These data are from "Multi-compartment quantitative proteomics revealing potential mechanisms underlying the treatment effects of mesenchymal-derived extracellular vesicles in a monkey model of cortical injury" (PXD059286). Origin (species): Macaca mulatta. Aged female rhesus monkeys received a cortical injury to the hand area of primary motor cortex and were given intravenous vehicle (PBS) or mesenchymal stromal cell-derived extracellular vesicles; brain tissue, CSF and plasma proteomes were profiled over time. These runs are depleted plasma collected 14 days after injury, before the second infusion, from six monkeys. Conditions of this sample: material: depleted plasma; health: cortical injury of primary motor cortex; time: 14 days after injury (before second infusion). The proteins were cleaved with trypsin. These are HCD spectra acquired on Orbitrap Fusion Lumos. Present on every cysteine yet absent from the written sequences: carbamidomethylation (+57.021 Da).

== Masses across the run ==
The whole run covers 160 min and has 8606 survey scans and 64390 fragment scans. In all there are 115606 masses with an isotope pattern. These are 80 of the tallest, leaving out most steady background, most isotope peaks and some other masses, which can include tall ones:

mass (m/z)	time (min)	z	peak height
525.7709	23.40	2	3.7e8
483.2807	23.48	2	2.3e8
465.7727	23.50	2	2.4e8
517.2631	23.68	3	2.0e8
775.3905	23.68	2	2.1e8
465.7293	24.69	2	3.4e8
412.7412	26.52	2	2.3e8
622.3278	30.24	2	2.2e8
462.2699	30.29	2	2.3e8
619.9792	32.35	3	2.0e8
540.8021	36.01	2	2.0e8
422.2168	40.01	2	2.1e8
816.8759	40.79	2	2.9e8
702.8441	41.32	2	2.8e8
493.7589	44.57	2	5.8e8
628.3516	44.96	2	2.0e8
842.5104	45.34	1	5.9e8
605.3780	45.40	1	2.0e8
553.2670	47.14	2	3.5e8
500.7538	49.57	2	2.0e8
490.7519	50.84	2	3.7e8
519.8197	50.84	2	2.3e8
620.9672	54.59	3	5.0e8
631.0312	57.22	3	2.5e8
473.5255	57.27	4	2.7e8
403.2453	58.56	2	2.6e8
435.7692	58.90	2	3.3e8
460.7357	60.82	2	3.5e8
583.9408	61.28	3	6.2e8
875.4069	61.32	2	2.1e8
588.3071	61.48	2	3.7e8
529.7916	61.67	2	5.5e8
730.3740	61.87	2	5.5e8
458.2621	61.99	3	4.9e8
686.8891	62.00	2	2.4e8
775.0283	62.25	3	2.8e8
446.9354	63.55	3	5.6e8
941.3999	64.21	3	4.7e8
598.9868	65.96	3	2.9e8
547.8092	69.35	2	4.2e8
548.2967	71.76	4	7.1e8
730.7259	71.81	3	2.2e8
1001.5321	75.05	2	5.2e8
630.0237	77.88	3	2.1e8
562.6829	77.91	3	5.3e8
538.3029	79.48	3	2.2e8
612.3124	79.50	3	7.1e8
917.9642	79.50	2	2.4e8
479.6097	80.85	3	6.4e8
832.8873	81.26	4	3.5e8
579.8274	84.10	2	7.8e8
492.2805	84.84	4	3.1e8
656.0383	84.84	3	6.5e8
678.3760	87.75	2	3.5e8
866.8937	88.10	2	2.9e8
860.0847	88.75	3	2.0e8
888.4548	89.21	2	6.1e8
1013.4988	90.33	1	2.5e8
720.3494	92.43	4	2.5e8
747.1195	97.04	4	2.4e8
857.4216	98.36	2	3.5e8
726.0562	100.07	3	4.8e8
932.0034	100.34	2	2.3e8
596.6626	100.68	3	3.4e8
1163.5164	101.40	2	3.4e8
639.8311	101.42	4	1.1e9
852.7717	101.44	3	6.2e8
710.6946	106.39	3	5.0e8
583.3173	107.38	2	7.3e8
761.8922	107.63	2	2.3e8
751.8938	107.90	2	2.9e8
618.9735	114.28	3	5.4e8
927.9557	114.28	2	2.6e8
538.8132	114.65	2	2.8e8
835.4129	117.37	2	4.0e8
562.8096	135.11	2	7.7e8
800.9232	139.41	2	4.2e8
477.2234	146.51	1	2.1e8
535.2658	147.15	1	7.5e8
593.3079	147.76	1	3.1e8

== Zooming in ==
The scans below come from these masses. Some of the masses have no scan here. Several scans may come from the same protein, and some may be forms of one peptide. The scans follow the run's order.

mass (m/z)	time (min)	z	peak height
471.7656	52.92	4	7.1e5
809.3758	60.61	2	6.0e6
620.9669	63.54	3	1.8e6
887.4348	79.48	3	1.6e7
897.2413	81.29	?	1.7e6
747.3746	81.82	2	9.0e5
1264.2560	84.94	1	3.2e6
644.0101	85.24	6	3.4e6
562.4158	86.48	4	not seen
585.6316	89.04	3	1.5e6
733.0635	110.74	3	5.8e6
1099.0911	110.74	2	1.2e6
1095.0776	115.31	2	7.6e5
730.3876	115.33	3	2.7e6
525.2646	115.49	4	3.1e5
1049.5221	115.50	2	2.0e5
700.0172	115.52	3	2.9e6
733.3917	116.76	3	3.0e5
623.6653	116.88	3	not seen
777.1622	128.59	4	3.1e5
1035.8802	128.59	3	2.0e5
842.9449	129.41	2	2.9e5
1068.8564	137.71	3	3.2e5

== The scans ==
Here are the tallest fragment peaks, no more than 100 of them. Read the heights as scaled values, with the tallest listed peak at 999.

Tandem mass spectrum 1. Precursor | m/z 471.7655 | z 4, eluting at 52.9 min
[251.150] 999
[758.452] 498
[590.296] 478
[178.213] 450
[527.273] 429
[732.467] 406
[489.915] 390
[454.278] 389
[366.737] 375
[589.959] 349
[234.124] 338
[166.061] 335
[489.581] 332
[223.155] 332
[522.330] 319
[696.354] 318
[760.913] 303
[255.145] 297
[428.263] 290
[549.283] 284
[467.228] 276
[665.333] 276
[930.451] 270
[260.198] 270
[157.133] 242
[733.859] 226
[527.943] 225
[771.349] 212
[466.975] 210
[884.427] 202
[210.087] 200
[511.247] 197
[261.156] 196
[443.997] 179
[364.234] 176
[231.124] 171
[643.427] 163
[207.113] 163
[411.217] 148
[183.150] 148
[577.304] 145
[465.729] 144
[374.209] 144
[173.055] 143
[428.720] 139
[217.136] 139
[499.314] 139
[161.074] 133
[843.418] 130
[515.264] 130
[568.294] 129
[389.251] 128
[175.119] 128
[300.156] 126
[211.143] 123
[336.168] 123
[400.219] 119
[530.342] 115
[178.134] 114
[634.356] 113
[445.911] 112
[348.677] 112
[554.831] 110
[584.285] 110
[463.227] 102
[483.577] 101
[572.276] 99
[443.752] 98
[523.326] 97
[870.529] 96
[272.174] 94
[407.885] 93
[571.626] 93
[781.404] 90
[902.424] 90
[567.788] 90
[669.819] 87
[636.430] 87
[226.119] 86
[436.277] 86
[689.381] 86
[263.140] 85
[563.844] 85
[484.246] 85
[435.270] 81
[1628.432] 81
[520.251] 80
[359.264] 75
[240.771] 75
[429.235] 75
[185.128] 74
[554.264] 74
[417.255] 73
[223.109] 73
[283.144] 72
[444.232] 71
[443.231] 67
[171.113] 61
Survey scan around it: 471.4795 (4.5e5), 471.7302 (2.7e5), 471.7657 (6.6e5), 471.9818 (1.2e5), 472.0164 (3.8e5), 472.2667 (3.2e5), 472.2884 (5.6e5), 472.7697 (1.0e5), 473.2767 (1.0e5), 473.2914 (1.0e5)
Peptide matches:
1. IHIGSSYEKHPLYVLK (0.99)
Source protein: Carboxypeptidase B2 (ZC3H13, A0A5F7ZFU2)
Annotated peaks:
m/z 260.198: y2 +LK
m/z 359.264: y3 +V
m/z 522.330: y4 +Y
m/z 732.467: y6 +PL
m/z 366.737: y6++
m/z 435.270: y7++ +H
m/z 499.314: y8++ +K
m/z 760.913: y13++
m/z 251.150: b2 +IH
m/z 364.234: b3 +I
m/z 554.831: y9-H2O++
m/z 577.304: b6-H2O
m/z 567.788: b10-H2O++
m/z 223.155: a2
m/z 374.209: internal PLY

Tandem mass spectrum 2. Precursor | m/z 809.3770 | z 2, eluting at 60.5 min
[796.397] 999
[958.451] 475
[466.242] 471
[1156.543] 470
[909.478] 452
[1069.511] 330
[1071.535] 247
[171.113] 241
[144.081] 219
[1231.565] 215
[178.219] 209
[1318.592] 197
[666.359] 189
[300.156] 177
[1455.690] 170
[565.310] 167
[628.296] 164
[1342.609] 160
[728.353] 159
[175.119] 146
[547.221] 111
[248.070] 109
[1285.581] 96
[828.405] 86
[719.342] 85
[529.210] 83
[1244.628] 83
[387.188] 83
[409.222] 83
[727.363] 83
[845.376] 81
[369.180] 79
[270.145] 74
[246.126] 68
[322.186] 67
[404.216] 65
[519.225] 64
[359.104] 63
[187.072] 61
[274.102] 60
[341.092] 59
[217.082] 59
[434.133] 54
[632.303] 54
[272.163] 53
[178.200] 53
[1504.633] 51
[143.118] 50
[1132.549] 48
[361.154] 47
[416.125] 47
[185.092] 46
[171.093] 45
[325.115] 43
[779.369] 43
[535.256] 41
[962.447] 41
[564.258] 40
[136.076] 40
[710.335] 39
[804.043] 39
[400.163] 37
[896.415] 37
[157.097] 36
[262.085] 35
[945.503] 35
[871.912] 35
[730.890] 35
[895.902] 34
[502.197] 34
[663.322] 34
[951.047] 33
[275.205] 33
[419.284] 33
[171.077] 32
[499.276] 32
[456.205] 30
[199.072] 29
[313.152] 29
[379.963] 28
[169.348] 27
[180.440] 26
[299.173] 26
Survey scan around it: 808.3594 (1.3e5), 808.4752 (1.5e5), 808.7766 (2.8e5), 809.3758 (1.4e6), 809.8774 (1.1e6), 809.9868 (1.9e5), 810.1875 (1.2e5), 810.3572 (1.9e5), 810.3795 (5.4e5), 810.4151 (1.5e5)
Peptide matches:
1. Q(deam)GISWSPEEIEDAR (0.25)
2. other (0.75)
Source protein: Zinc fingers and homeoboxes protein 3 (ZHX3, A0A5F7ZSW7), if the peptide is right
Annotated peaks:
m/z 175.119: y1 +R
m/z 958.451: y8
m/z 1231.565: y10 +WS
m/z 1318.592: y11 +S
m/z 187.072: b2 +Q(deam)G
m/z 300.156: b3 +I
m/z 387.188: b4 +S
m/z 369.180: b4-H2O
m/z 272.163: a3

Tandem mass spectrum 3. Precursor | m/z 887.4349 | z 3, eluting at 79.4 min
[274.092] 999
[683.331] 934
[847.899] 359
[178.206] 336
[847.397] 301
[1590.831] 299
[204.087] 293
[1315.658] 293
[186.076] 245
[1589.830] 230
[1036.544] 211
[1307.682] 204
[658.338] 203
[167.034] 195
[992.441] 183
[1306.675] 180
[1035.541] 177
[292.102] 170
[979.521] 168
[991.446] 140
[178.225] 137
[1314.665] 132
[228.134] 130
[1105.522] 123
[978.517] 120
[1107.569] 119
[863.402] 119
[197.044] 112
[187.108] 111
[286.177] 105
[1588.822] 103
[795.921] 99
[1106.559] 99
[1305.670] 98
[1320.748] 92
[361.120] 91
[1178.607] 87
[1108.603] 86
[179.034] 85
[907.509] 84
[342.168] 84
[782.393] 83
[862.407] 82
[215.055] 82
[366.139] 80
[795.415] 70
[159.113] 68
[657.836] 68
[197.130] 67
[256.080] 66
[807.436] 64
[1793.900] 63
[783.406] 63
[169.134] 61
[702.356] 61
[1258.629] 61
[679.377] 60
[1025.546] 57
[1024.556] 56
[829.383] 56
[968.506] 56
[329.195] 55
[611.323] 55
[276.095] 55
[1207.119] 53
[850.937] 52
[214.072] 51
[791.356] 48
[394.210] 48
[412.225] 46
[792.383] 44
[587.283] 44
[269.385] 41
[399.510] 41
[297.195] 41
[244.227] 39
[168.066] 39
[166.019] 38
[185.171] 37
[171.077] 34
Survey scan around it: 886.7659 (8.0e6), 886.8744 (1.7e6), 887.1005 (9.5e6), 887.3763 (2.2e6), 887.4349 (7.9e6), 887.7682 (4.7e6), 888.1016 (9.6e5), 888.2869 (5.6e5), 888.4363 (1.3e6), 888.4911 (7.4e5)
Peptide matches: unknown

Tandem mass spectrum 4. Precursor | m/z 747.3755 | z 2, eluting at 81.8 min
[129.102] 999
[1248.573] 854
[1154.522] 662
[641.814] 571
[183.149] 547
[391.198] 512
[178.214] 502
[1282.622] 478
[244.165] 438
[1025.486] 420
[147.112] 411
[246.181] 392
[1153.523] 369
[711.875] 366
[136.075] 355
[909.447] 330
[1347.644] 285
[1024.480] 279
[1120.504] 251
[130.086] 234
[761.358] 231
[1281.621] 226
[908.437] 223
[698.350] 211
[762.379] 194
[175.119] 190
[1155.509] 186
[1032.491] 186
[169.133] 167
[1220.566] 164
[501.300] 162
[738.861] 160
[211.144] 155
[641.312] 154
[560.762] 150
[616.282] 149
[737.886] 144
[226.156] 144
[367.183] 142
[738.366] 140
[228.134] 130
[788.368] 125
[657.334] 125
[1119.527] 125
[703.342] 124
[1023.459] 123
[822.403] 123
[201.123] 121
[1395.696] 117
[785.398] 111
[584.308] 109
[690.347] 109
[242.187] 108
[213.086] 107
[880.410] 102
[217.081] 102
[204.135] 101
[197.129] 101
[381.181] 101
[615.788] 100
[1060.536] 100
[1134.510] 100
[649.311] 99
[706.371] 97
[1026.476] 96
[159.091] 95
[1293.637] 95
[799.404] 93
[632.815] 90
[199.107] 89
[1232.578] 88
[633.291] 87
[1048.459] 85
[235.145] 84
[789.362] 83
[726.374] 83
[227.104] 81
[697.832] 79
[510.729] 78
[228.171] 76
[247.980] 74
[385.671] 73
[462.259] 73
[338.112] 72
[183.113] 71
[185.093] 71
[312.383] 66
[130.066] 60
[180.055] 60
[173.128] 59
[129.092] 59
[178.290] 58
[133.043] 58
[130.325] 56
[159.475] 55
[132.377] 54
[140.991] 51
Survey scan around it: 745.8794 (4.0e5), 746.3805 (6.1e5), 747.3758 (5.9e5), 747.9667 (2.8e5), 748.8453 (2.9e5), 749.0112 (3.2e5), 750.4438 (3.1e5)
Peptide matches:
1. VTNGERMPFSEVK (0.99)
Source protein: Mannose-binding protein C (MBL1, A0A5F7ZTL1)
Annotated peaks:
m/z 147.112: y1 +K
m/z 246.181: y2 +V
m/z 462.259: y4 +SE
m/z 706.371: y6 +PF
m/z 1293.637: y11
m/z 697.832: y12++ +T
m/z 201.123: b2 +VT
m/z 657.334: b6
m/z 788.368: b7 +M
m/z 1032.491: b9 +PF
m/z 1119.527: b10 +S
m/z 1248.573: b11 +E
m/z 1347.644: b12 +V
m/z 129.102: y1-H2O
m/z 130.086: y1-NH3
m/z 228.171: y2-H2O
m/z 183.113: b2-H2O
m/z 615.788: b11-H2O++
m/z 616.282: b11-NH3++
m/z 173.128: a2
m/z 1220.566: a11
m/z 738.366: prec-H2O++
m/z 738.861: prec-NH3++

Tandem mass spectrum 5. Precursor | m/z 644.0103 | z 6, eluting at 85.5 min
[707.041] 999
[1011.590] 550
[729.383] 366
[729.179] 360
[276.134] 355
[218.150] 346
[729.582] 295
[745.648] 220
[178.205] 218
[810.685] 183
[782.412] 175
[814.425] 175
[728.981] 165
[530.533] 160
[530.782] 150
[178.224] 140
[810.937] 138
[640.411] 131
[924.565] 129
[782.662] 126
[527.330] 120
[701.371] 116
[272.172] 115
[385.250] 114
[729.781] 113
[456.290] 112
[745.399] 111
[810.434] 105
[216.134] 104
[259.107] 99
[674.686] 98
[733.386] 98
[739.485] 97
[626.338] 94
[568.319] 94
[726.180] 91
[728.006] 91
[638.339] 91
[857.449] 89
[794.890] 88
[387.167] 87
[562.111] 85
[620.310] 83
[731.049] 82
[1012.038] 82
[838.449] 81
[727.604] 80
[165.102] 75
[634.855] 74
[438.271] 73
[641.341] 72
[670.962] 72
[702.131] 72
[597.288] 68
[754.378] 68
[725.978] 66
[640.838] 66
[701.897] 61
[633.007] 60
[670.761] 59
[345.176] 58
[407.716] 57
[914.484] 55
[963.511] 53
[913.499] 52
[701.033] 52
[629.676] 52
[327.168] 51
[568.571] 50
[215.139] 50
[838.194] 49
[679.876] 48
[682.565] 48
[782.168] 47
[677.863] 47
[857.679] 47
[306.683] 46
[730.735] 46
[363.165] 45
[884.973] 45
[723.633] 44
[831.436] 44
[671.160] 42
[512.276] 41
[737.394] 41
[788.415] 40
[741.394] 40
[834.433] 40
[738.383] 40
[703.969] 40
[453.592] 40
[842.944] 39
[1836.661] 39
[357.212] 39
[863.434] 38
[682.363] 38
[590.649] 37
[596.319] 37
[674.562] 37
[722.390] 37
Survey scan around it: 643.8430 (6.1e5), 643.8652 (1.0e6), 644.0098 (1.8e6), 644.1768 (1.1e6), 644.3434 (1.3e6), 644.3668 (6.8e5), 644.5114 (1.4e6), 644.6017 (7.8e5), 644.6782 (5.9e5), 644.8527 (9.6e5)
Peptide matches:
1. M(ox)KLCSLAVLVPIVLFCEQ(deam)HVFAFQSGQVLAALPR (0.25)
2. M(ox)KLCSLAVLVPIVLFCEQHVFAFQSGQVLAALPR via the M+1 peak (0.25)
3. M(ox)KLCSLAVLVPIVLFCEQHVFAFQ(deam)SGQVLAALPR (0.25)
4. other (0.25)
The 1 Da shift has two readings: isotope or deamidation.
Source protein: Carboxypeptidase B2 (ZC3H13, A0A5F7ZFU2), if the peptide is right
Annotated peaks for the first candidate:
m/z 272.172: y2 +PR
m/z 385.250: y3 +L
m/z 456.290: y4 +A
m/z 527.330: y5 +A
m/z 640.411: y6 +L
m/z 739.485: y7 +V
m/z 924.565: y9 +GQ
m/z 1011.590: y10 +S
m/z 276.134: b2 +M(ox)K
m/z 634.855: y12-H2O++
m/z 259.107: b2-NH3

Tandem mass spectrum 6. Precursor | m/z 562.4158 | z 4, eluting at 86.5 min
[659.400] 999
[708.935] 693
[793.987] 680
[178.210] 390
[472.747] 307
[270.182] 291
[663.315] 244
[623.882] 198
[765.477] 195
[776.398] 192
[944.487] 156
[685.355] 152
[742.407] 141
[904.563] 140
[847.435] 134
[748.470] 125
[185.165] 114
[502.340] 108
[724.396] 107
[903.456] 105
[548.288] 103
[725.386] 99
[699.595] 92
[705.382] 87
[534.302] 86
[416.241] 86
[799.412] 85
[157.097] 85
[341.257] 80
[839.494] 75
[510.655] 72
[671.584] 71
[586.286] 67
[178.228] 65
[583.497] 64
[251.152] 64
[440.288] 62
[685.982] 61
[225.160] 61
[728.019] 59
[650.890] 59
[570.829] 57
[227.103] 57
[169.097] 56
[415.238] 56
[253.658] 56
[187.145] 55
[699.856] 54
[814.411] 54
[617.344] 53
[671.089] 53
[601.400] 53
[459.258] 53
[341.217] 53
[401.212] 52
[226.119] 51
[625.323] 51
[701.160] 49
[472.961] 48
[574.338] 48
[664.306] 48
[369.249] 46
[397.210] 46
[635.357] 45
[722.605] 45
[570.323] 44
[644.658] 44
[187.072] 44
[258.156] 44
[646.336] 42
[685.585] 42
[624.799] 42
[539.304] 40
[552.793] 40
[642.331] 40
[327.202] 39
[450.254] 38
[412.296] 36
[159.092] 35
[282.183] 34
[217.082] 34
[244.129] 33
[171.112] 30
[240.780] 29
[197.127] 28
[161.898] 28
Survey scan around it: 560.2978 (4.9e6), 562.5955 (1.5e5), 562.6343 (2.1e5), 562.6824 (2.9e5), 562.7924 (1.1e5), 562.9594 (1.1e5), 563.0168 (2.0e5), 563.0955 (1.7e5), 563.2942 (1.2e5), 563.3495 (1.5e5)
Peptide matches: no confident match
Some peaks fit a peptide that may have been co-isolated: VGLVAVDKGVFVLNKK, 3+, precursor 562.68. Ions: b2 157.097, b3 270.182, b4 369.249, b5 440.288, y5 601.400, y6 748.470, b9 839.494, y8 904.563

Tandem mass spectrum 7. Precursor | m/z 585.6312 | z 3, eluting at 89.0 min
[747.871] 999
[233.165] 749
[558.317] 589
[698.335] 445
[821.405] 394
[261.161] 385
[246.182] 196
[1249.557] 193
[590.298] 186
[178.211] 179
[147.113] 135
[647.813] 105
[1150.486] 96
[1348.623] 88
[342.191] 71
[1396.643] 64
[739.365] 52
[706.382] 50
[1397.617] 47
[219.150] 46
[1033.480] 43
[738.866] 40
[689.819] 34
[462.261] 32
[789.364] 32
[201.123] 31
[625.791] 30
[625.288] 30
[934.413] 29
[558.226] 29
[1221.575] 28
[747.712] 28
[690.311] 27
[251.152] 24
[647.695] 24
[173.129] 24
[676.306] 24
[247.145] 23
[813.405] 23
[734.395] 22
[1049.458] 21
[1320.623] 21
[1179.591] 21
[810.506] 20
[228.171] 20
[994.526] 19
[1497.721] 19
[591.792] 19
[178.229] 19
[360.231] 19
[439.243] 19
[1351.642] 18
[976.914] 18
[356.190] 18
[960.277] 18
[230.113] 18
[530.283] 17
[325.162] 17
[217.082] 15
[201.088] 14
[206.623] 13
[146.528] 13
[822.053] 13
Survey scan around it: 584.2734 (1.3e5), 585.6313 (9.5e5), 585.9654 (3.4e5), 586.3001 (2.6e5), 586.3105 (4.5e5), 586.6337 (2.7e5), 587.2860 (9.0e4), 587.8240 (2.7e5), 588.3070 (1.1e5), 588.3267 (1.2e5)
Relative to scan 4, this peptide measures about 261.14 Da heavier. Recurring here: scan 4's y1, y2, y4 and y6.
Peptide matches:
1. LFVTN(deam)GERMPFSEVK (0.99)
Source protein: Mannose-binding protein C (MBL1, A0A5F7ZTL1)
Annotated peaks:
m/z 147.113: y1 +K
m/z 246.182: y2 +V
m/z 462.261: y4 +SE
m/z 706.382: y6 +PF
m/z 1179.591: y10
m/z 590.298: y10++
m/z 647.813: y11++ +N(deam)
m/z 698.335: y12++ +T
m/z 747.871: y13++ +V
m/z 821.405: y14++ +F
m/z 261.161: b2 +LF
m/z 360.231: b3 +V
m/z 228.171: y2-H2O
m/z 689.819: y12-NH3++
m/z 738.866: y13-H2O++
m/z 233.165: a2
m/z 173.129: internal VT-CO
m/z 201.123: internal VT
m/z 217.082: internal TN(deam)
m/z 219.150: internal FV-CO
m/z 247.145: internal FV
m/z 739.365: y13-H2O++ 13C

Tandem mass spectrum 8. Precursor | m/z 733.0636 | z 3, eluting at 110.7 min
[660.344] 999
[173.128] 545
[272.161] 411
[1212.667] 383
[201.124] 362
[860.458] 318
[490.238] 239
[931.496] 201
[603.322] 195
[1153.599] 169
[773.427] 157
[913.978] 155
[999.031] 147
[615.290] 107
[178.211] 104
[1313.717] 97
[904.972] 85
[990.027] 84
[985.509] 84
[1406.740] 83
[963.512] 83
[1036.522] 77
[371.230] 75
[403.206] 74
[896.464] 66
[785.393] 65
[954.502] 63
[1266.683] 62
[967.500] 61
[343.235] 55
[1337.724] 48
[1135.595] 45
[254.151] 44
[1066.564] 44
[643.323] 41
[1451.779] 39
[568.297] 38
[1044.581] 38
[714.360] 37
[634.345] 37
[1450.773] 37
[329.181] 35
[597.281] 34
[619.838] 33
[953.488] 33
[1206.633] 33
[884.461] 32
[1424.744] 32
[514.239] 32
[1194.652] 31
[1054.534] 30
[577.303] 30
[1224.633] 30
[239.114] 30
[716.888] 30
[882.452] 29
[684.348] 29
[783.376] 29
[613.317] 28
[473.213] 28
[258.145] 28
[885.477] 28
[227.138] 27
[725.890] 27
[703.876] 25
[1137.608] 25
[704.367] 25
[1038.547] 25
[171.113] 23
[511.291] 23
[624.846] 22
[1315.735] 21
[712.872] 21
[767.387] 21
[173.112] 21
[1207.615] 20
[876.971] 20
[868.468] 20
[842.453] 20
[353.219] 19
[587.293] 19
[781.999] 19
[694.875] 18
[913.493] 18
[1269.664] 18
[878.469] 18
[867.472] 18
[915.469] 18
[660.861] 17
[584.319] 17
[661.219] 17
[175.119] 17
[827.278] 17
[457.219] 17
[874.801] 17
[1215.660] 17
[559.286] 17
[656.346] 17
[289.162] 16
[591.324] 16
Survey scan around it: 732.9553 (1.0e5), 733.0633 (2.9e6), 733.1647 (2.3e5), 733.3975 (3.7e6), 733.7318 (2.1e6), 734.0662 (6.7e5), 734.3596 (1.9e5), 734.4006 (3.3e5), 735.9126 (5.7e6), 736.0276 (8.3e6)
Peptide matches:
1. SLAVGTFAHTPALASLGLSNNR (0.99)
Source protein: Insulin-like growth factor-binding protein complex acid labile subunit (IGFALS, F6Y7Q4)
Annotated peaks:
m/z 175.119: y1 +R
m/z 289.162: y2 +N
m/z 403.206: y3 +N
m/z 490.238: y4 +S
m/z 603.322: y5 +L
m/z 660.344: y6 +G
m/z 773.427: y7 +L
m/z 860.458: y8 +S
m/z 931.496: y9 +A
m/z 1044.581: y10 +L
m/z 1212.667: y12 +PA
m/z 1313.717: y13 +T
m/z 1450.773: y14 +H
m/z 725.890: y14++
m/z 885.477: y17++ +TFA
m/z 913.978: y18++ +G
m/z 963.512: y19++ +V
m/z 999.031: y20++ +A
m/z 201.124: b2 +SL
m/z 272.161: b3 +A
m/z 371.230: b4 +V
m/z 884.461: b9
m/z 985.509: b10 +T
m/z 1153.599: b12 +PA
m/z 577.303: b12++
m/z 1266.683: b13 +L
m/z 1337.724: b14 +A
m/z 1424.744: b15 +S
m/z 712.872: b15++
m/z 473.213: y4-NH3
m/z 643.323: y6-NH3
m/z 842.453: y8-H2O
m/z 913.493: y9-H2O
m/z 1194.652: y12-H2O
m/z 716.888: y14-H2O++
m/z 904.972: y18-H2O++
m/z 954.502: y19-H2O++
m/z 990.027: y20-H2O++
m/z 254.151: b3-H2O
m/z 353.219: b4-H2O
m/z 511.291: b6-H2O
m/z 967.500: b10-H2O
m/z 1135.595: b12-H2O
m/z 568.297: b12-H2O++
m/z 624.846: b13-H2O++
m/z 1406.740: b15-H2O
m/z 703.876: b15-H2O++
m/z 173.128: a2
m/z 343.235: a4
m/z 171.113: internal AV
m/z 239.114: internal HT
m/z 258.145: internal VGT
m/z 329.181: internal AVGT
m/z 457.219: internal TFAH
m/z 1451.779: y14 13C

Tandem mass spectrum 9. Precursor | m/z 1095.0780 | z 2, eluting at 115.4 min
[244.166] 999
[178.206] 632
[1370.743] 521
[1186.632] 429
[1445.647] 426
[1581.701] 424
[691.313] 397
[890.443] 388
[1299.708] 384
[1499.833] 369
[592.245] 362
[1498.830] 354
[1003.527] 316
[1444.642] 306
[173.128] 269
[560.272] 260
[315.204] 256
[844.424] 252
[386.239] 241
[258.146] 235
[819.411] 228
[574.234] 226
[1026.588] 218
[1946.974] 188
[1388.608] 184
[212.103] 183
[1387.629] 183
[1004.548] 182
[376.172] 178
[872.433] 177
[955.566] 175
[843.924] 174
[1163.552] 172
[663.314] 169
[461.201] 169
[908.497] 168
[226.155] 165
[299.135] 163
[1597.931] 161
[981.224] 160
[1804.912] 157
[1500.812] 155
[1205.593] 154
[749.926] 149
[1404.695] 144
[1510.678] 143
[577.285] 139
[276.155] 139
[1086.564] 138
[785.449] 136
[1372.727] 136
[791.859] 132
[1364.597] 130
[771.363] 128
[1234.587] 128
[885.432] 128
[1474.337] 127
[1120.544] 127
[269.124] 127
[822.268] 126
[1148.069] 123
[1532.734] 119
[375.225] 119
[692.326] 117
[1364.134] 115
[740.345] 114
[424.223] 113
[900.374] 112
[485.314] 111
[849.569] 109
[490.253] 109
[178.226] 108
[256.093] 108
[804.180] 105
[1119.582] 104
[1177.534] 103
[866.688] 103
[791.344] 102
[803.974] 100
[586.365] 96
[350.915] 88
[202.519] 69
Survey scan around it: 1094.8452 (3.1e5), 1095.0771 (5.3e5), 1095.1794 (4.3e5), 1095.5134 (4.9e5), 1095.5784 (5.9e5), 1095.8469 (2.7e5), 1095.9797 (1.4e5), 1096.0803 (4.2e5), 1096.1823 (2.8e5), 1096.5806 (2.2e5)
Peptide matches:
1. MPFSEVKALCAGLQATVAAPK (0.99)
Source protein: Mannose-binding protein C (MBL1, A0A5F7ZTL1)
Annotated peaks:
m/z 244.166: y2 +PK
m/z 315.204: y3 +A
m/z 386.239: y4 +A
m/z 485.314: y5 +V
m/z 586.365: y6 +T
m/z 785.449: y8 +QA
m/z 955.566: y10 +GL
m/z 1026.588: y11 +A
m/z 1186.632: y12 +C
m/z 1299.708: y13 +L
m/z 1370.743: y14 +A
m/z 1498.830: y15 +K
m/z 749.926: y15++
m/z 1597.931: y16 +V
m/z 376.172: b3 +MPF
m/z 592.245: b5 +SE
m/z 691.313: b6 +V
m/z 819.411: b7 +K
m/z 890.443: b8 +A
m/z 1003.527: b9 +L
m/z 1163.552: b10 +C
m/z 1234.587: b11 +A
m/z 1404.695: b13 +GL
m/z 1532.734: b14 +Q
m/z 226.155: y2-H2O
m/z 574.234: b5-H2O
m/z 872.433: b8-H2O
m/z 843.924: b16-H2O++
m/z 844.424: b16-NH3++
m/z 663.314: a6
m/z 1086.564: prec-NH3++
m/z 461.201: internal PFSE
m/z 560.272: internal PFSEV
m/z 1499.833: y15 13C
Likely also present: SLGPNSCSANGPGLYLIHGPNLYCYSDVEK, 3+, precursor 1094.85. Ions: b3 258.146, y2 276.155, y3 375.225, y4 490.253, y5 577.285, y6 740.345, y7 900.374, y11 1387.629, y12 1444.642, y13 1581.701

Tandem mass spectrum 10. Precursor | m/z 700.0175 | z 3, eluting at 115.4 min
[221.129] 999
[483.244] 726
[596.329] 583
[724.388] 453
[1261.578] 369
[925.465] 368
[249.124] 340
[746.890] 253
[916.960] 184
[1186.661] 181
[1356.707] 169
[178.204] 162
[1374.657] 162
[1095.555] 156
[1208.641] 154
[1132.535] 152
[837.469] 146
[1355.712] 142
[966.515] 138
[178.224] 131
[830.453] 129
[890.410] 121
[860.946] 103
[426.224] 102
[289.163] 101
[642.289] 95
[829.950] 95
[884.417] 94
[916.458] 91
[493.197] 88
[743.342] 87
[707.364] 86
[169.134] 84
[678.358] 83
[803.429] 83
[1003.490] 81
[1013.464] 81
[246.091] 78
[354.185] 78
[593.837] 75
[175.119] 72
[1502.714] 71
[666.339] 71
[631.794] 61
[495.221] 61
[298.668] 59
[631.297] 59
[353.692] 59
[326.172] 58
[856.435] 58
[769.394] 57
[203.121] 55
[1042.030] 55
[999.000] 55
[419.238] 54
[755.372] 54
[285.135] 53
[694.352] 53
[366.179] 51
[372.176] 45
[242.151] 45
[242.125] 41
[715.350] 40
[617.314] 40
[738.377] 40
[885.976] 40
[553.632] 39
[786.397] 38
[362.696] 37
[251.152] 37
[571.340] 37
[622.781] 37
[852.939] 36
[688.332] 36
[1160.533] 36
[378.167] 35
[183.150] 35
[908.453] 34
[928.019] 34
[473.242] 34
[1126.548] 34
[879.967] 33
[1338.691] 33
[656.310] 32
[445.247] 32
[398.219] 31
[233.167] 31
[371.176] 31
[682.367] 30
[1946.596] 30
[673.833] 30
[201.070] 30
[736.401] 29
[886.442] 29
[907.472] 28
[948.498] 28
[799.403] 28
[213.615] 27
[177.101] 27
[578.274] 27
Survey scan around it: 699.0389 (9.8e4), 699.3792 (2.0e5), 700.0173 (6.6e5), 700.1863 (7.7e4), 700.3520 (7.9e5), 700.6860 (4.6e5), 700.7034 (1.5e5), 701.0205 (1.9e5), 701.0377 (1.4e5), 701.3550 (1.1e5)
Peptide matches:
1. TFEDLHFLEELQLGHNR (0.99)
Source protein: Insulin-like growth factor-binding protein complex acid labile subunit (IGFALS, F6Y7Q4)
Annotated peaks:
m/z 175.119: y1 +R
m/z 289.163: y2 +N
m/z 426.224: y3 +H
m/z 213.615: y3++
m/z 483.244: y4 +G
m/z 242.125: y4++
m/z 596.329: y5 +L
m/z 298.668: y5++
m/z 724.388: y6 +Q
m/z 362.696: y6++
m/z 837.469: y7 +L
m/z 419.238: y7++
m/z 966.515: y8 +E
m/z 1095.555: y9 +E
m/z 1208.641: y10 +L
m/z 1355.712: y11 +F
m/z 678.358: y11++
m/z 746.890: y12++ +H
m/z 803.429: y13++ +L
m/z 860.946: y14++ +D
m/z 925.465: y15++ +E
m/z 617.314: y15+++
m/z 999.000: y16++ +F
m/z 666.339: y16+++
m/z 249.124: b2 +TF
m/z 378.167: b3 +E
m/z 493.197: b4 +D
m/z 743.342: b6 +LH
m/z 372.176: b6++
m/z 890.410: b7 +F
m/z 1003.490: b8 +L
m/z 1132.535: b9 +E
m/z 1261.578: b10 +E
m/z 631.297: b10++
m/z 1374.657: b11 +L
m/z 1502.714: b12 +Q
m/z 707.364: y6-NH3
m/z 354.185: y6-NH3++
m/z 948.498: y8-H2O
m/z 1338.691: y11-NH3
m/z 738.377: y12-NH3++
m/z 916.458: y15-H2O++
m/z 916.960: y15-NH3++
m/z 799.403: b13-H2O++
m/z 221.129: a2
m/z 242.151: internal LQ
m/z 251.152: internal LH
m/z 285.135: internal HF
m/z 366.179: internal DLH
m/z 398.219: internal LHF
m/z 495.221: internal EDLH
m/z 631.794: b10++ 13C
m/z 1356.707: y11 13C

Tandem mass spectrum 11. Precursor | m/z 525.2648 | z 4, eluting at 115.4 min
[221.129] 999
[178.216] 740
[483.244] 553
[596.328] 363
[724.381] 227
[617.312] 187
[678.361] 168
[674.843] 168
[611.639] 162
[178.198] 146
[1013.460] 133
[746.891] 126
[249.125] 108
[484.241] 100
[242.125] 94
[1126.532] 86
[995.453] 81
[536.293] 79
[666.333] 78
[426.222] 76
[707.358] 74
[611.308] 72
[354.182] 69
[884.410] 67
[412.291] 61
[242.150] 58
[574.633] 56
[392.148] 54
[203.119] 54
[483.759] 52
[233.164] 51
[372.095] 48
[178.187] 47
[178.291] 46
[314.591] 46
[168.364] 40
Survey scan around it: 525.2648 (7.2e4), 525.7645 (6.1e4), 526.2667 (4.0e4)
Same neutral mass as scan 10, at another charge and at about the same time. Recurring here: scan 10's y4, y4++, y5, y6, y11++, y12++, y15+++ and y16+++.
Peptide matches:
1. TFEDLHFLEELQLGHNR (0.99)
Source protein: Insulin-like growth factor-binding protein complex acid labile subunit (IGFALS, F6Y7Q4)
Annotated peaks:
m/z 426.222: y3 +HNR
m/z 483.244: y4 +G
m/z 242.125: y4++
m/z 596.328: y5 +L
m/z 724.381: y6 +Q
m/z 483.759: y8++ +EL
m/z 678.361: y11++ +FLE
m/z 746.891: y12++ +H
m/z 617.312: y15+++ +EDL
m/z 666.333: y16+++ +F
m/z 249.125: b2 +TF
m/z 707.358: y6-NH3
m/z 354.182: y6-NH3++
m/z 221.129: a2
m/z 242.150: internal LQ
m/z 392.148: internal FED

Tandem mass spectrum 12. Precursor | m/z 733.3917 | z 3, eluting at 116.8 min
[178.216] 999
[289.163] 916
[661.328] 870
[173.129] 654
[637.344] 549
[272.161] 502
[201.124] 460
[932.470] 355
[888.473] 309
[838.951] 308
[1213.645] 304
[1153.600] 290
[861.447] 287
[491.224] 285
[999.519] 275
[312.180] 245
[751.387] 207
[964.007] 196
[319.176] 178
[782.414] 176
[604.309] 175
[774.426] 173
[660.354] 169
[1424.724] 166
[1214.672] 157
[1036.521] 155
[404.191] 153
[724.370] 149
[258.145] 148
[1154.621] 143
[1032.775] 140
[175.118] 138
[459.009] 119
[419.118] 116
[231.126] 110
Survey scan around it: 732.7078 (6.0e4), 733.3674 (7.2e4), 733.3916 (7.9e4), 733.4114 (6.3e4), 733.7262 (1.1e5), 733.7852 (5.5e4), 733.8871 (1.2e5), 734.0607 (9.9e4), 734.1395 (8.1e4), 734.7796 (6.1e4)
Relative to scan 8, this peptide measures about 0.98 Da heavier. Shared peaks include that scan's b2, b3, b12, y1 and y2. Shifted by that mass: scan 8's y3 to 404.191, y4 to 491.224, y5 to 604.309, y6 to 661.328, y8 to 861.447.
Peptide matches:
1. SLAVGTFAHTPALASLGLSN(deam)NR (0.95)
Source protein: Insulin-like growth factor-binding protein complex acid labile subunit (IGFALS, F6Y7Q4)
Annotated peaks:
m/z 175.118: y1 +R
m/z 289.163: y2 +N
m/z 404.191: y3 +N(deam)
m/z 491.224: y4 +S
m/z 604.309: y5 +L
m/z 661.328: y6 +G
m/z 861.447: y8 +SL
m/z 932.470: y9 +A
m/z 1213.645: y12 +PAL
m/z 964.007: y19++
m/z 999.519: y20++ +A
m/z 201.124: b2 +SL
m/z 272.161: b3 +A
m/z 1153.600: b12
m/z 660.354: b14-H2O++
m/z 173.129: a2
m/z 258.145: internal VGT

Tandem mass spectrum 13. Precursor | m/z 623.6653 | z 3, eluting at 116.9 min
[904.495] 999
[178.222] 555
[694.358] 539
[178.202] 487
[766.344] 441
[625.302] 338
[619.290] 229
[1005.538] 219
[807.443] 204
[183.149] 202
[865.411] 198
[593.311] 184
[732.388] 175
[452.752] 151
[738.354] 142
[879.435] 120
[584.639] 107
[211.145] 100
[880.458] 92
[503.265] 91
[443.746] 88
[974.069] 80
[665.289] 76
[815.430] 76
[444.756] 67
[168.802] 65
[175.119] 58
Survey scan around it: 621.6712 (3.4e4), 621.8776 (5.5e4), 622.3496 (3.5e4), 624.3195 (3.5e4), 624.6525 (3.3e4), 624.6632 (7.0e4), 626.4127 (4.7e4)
Peptide matches: unknown

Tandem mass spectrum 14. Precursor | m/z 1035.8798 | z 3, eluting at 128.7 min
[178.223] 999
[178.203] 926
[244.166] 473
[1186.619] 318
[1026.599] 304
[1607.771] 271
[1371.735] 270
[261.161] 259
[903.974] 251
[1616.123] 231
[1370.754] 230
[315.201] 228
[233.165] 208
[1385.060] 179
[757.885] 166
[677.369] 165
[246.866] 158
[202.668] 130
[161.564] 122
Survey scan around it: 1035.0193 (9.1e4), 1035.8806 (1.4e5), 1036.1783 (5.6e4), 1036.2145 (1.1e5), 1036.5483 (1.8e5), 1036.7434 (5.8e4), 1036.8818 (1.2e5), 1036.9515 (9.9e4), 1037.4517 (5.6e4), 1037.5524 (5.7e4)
Relative to scan 9, this peptide measures about 916.48 Da heavier. Recurring here: scan 9's y2, y3, y11, y12 and y14. Moved by the same mass: scan 9's b6 to 1607.771 (b14 here).
Peptide matches:
1. LFVTNGERMPFSEVKALCAGLQATVAAPK (0.90)
Source protein: Mannose-binding protein C (MBL1, A0A5F7ZTL1)
Annotated peaks:
m/z 244.166: y2 +PK
m/z 315.201: y3 +A
m/z 1026.599: y11
m/z 1186.619: y12 +C
m/z 1370.754: y14 +AL
m/z 261.161: b2 +LF
m/z 1607.771: b14
m/z 903.974: b16++ +KA
m/z 677.369: y14-NH3++
m/z 233.165: a2

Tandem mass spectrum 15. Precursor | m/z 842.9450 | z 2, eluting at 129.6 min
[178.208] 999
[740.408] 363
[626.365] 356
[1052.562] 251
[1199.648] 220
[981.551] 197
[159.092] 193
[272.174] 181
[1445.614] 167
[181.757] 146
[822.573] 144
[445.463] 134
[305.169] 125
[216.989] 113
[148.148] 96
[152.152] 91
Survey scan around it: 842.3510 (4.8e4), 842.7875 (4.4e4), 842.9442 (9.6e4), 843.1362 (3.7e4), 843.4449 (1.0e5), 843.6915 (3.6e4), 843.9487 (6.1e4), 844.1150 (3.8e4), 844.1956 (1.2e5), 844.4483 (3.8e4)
Peptide matches:
1. ALWDFALQNPSAVPR (0.90)
Source protein: Insulin-like growth factor-binding protein complex acid labile subunit (IGFALS, F6Y7Q4)
Annotated peaks:
m/z 272.174: y2 +PR
m/z 626.365: y6
m/z 740.408: y7 +N
m/z 981.551: y9 +LQ
m/z 1199.648: y11 +FA
m/z 159.092: W immonium

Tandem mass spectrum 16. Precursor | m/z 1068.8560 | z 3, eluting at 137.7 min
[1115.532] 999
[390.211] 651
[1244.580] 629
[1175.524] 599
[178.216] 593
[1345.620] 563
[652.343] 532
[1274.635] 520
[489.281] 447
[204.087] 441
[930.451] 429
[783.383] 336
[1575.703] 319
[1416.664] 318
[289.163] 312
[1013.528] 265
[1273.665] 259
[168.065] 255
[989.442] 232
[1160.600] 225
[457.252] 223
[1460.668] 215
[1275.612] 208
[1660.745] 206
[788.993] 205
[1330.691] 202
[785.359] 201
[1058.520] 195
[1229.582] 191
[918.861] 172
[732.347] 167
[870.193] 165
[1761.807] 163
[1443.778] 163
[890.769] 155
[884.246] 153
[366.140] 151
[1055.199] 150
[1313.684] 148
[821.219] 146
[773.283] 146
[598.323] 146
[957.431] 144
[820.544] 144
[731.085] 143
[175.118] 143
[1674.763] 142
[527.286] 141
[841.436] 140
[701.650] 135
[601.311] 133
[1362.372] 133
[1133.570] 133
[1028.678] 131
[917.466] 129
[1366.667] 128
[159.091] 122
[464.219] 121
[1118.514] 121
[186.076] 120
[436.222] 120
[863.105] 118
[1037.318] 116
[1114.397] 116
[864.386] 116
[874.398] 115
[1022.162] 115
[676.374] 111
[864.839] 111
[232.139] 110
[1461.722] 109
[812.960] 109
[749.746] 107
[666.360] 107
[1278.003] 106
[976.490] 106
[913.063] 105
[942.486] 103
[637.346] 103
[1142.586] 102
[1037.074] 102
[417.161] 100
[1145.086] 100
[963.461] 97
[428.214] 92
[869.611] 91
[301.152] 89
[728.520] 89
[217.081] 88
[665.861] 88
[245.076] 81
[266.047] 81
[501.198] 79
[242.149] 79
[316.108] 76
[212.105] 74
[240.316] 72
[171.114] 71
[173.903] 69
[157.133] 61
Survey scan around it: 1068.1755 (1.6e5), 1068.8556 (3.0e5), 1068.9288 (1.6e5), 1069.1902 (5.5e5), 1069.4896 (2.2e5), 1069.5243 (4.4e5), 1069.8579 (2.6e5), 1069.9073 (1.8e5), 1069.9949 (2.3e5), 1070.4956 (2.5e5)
Peptide matches:
1. AIQDVAKDTAFLGITDEATEGQFMYVTGGR (0.99)
Source protein: Mannose-binding protein C (MBL1, A0A5F7ZTL1)
Annotated peaks:
m/z 175.118: y1 +R
m/z 232.139: y2 +G
m/z 289.163: y3 +G
m/z 390.211: y4 +T
m/z 489.281: y5 +V
m/z 652.343: y6 +Y
m/z 783.383: y7 +M
m/z 930.451: y8 +F
m/z 1058.520: y9 +Q
m/z 1115.532: y10 +G
m/z 1244.580: y11 +E
m/z 1345.620: y12 +T
m/z 1416.664: y13 +A
m/z 1660.745: y15 +DE
m/z 1761.807: y16 +T
m/z 428.214: b4
m/z 527.286: b5 +V
m/z 598.323: b6 +A
m/z 841.436: b8 +KD
m/z 942.486: b9 +T
m/z 1013.528: b10 +A
m/z 1160.600: b11 +F
m/z 1273.665: b12 +L
m/z 637.346: b12++
m/z 1330.691: b13 +G
m/z 665.861: b13++
m/z 1443.778: b14 +I
m/z 957.431: y18-H2O++
m/z 1142.586: b11-H2O
m/z 1313.684: b13-NH3
m/z 157.133: a2
m/z 171.114: internal VA
m/z 217.081: internal DT
m/z 242.149: internal IQ
m/z 245.076: internal DE
m/z 417.161: internal TDEA
m/z 666.360: b13++ 13C

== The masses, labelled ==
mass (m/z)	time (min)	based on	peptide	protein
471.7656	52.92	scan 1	IHIGSSYEKHPLYVLK	ZC3H13
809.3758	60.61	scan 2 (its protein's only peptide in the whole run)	Q(deam)GISWSPEEIEDAR (only a guess)	ZHX3, if the peptide is right (rests on one peptide)
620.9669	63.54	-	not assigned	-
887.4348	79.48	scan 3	not assigned	-
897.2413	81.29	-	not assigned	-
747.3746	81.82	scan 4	VTNGERMPFSEVK	MBL1
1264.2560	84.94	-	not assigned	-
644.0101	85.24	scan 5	M(ox)KLCSLAVLVPIVLFCEQ(deam)HVFAFQSGQVLAALPR (only a guess)	ZC3H13, if the peptide is right
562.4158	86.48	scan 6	not assigned	-
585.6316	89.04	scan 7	LFVTN(deam)GERMPFSEVK	MBL1
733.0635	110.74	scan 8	SLAVGTFAHTPALASLGLSNNR	IGFALS
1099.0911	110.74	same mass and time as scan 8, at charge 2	SLAVGTFAHTPALASLGLSNNR	IGFALS
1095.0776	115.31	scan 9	MPFSEVKALCAGLQATVAAPK	MBL1
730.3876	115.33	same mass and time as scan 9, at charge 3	MPFSEVKALCAGLQATVAAPK	MBL1
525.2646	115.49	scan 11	TFEDLHFLEELQLGHNR	IGFALS
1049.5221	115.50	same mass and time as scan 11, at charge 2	TFEDLHFLEELQLGHNR	IGFALS
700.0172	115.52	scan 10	TFEDLHFLEELQLGHNR	IGFALS
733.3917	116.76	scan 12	SLAVGTFAHTPALASLGLSN(deam)NR	IGFALS
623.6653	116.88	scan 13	not assigned	-
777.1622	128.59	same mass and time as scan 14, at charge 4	LFVTNGERMPFSEVKALCAGLQATVAAPK	MBL1
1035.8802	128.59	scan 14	LFVTNGERMPFSEVKALCAGLQATVAAPK	MBL1
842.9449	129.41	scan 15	ALWDFALQNPSAVPR	IGFALS
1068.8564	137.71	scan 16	AIQDVAKDTAFLGITDEATEGQFMYVTGGR	MBL1

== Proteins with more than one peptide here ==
- Scans 4, 7, 9, 14 and 16: 5 peptides of Mannose-binding protein C (MBL1, A0A5F7ZTL1). These scans cover residues 139-167 and 174-203 of its 275 residues.
- Scans 8, 10, 11, 12 and 15: 3 peptides of Insulin-like growth factor-binding protein complex acid labile subunit (IGFALS, F6Y7Q4). These scans cover residues 134-155, 307-323 and 544-558 of its 603 residues.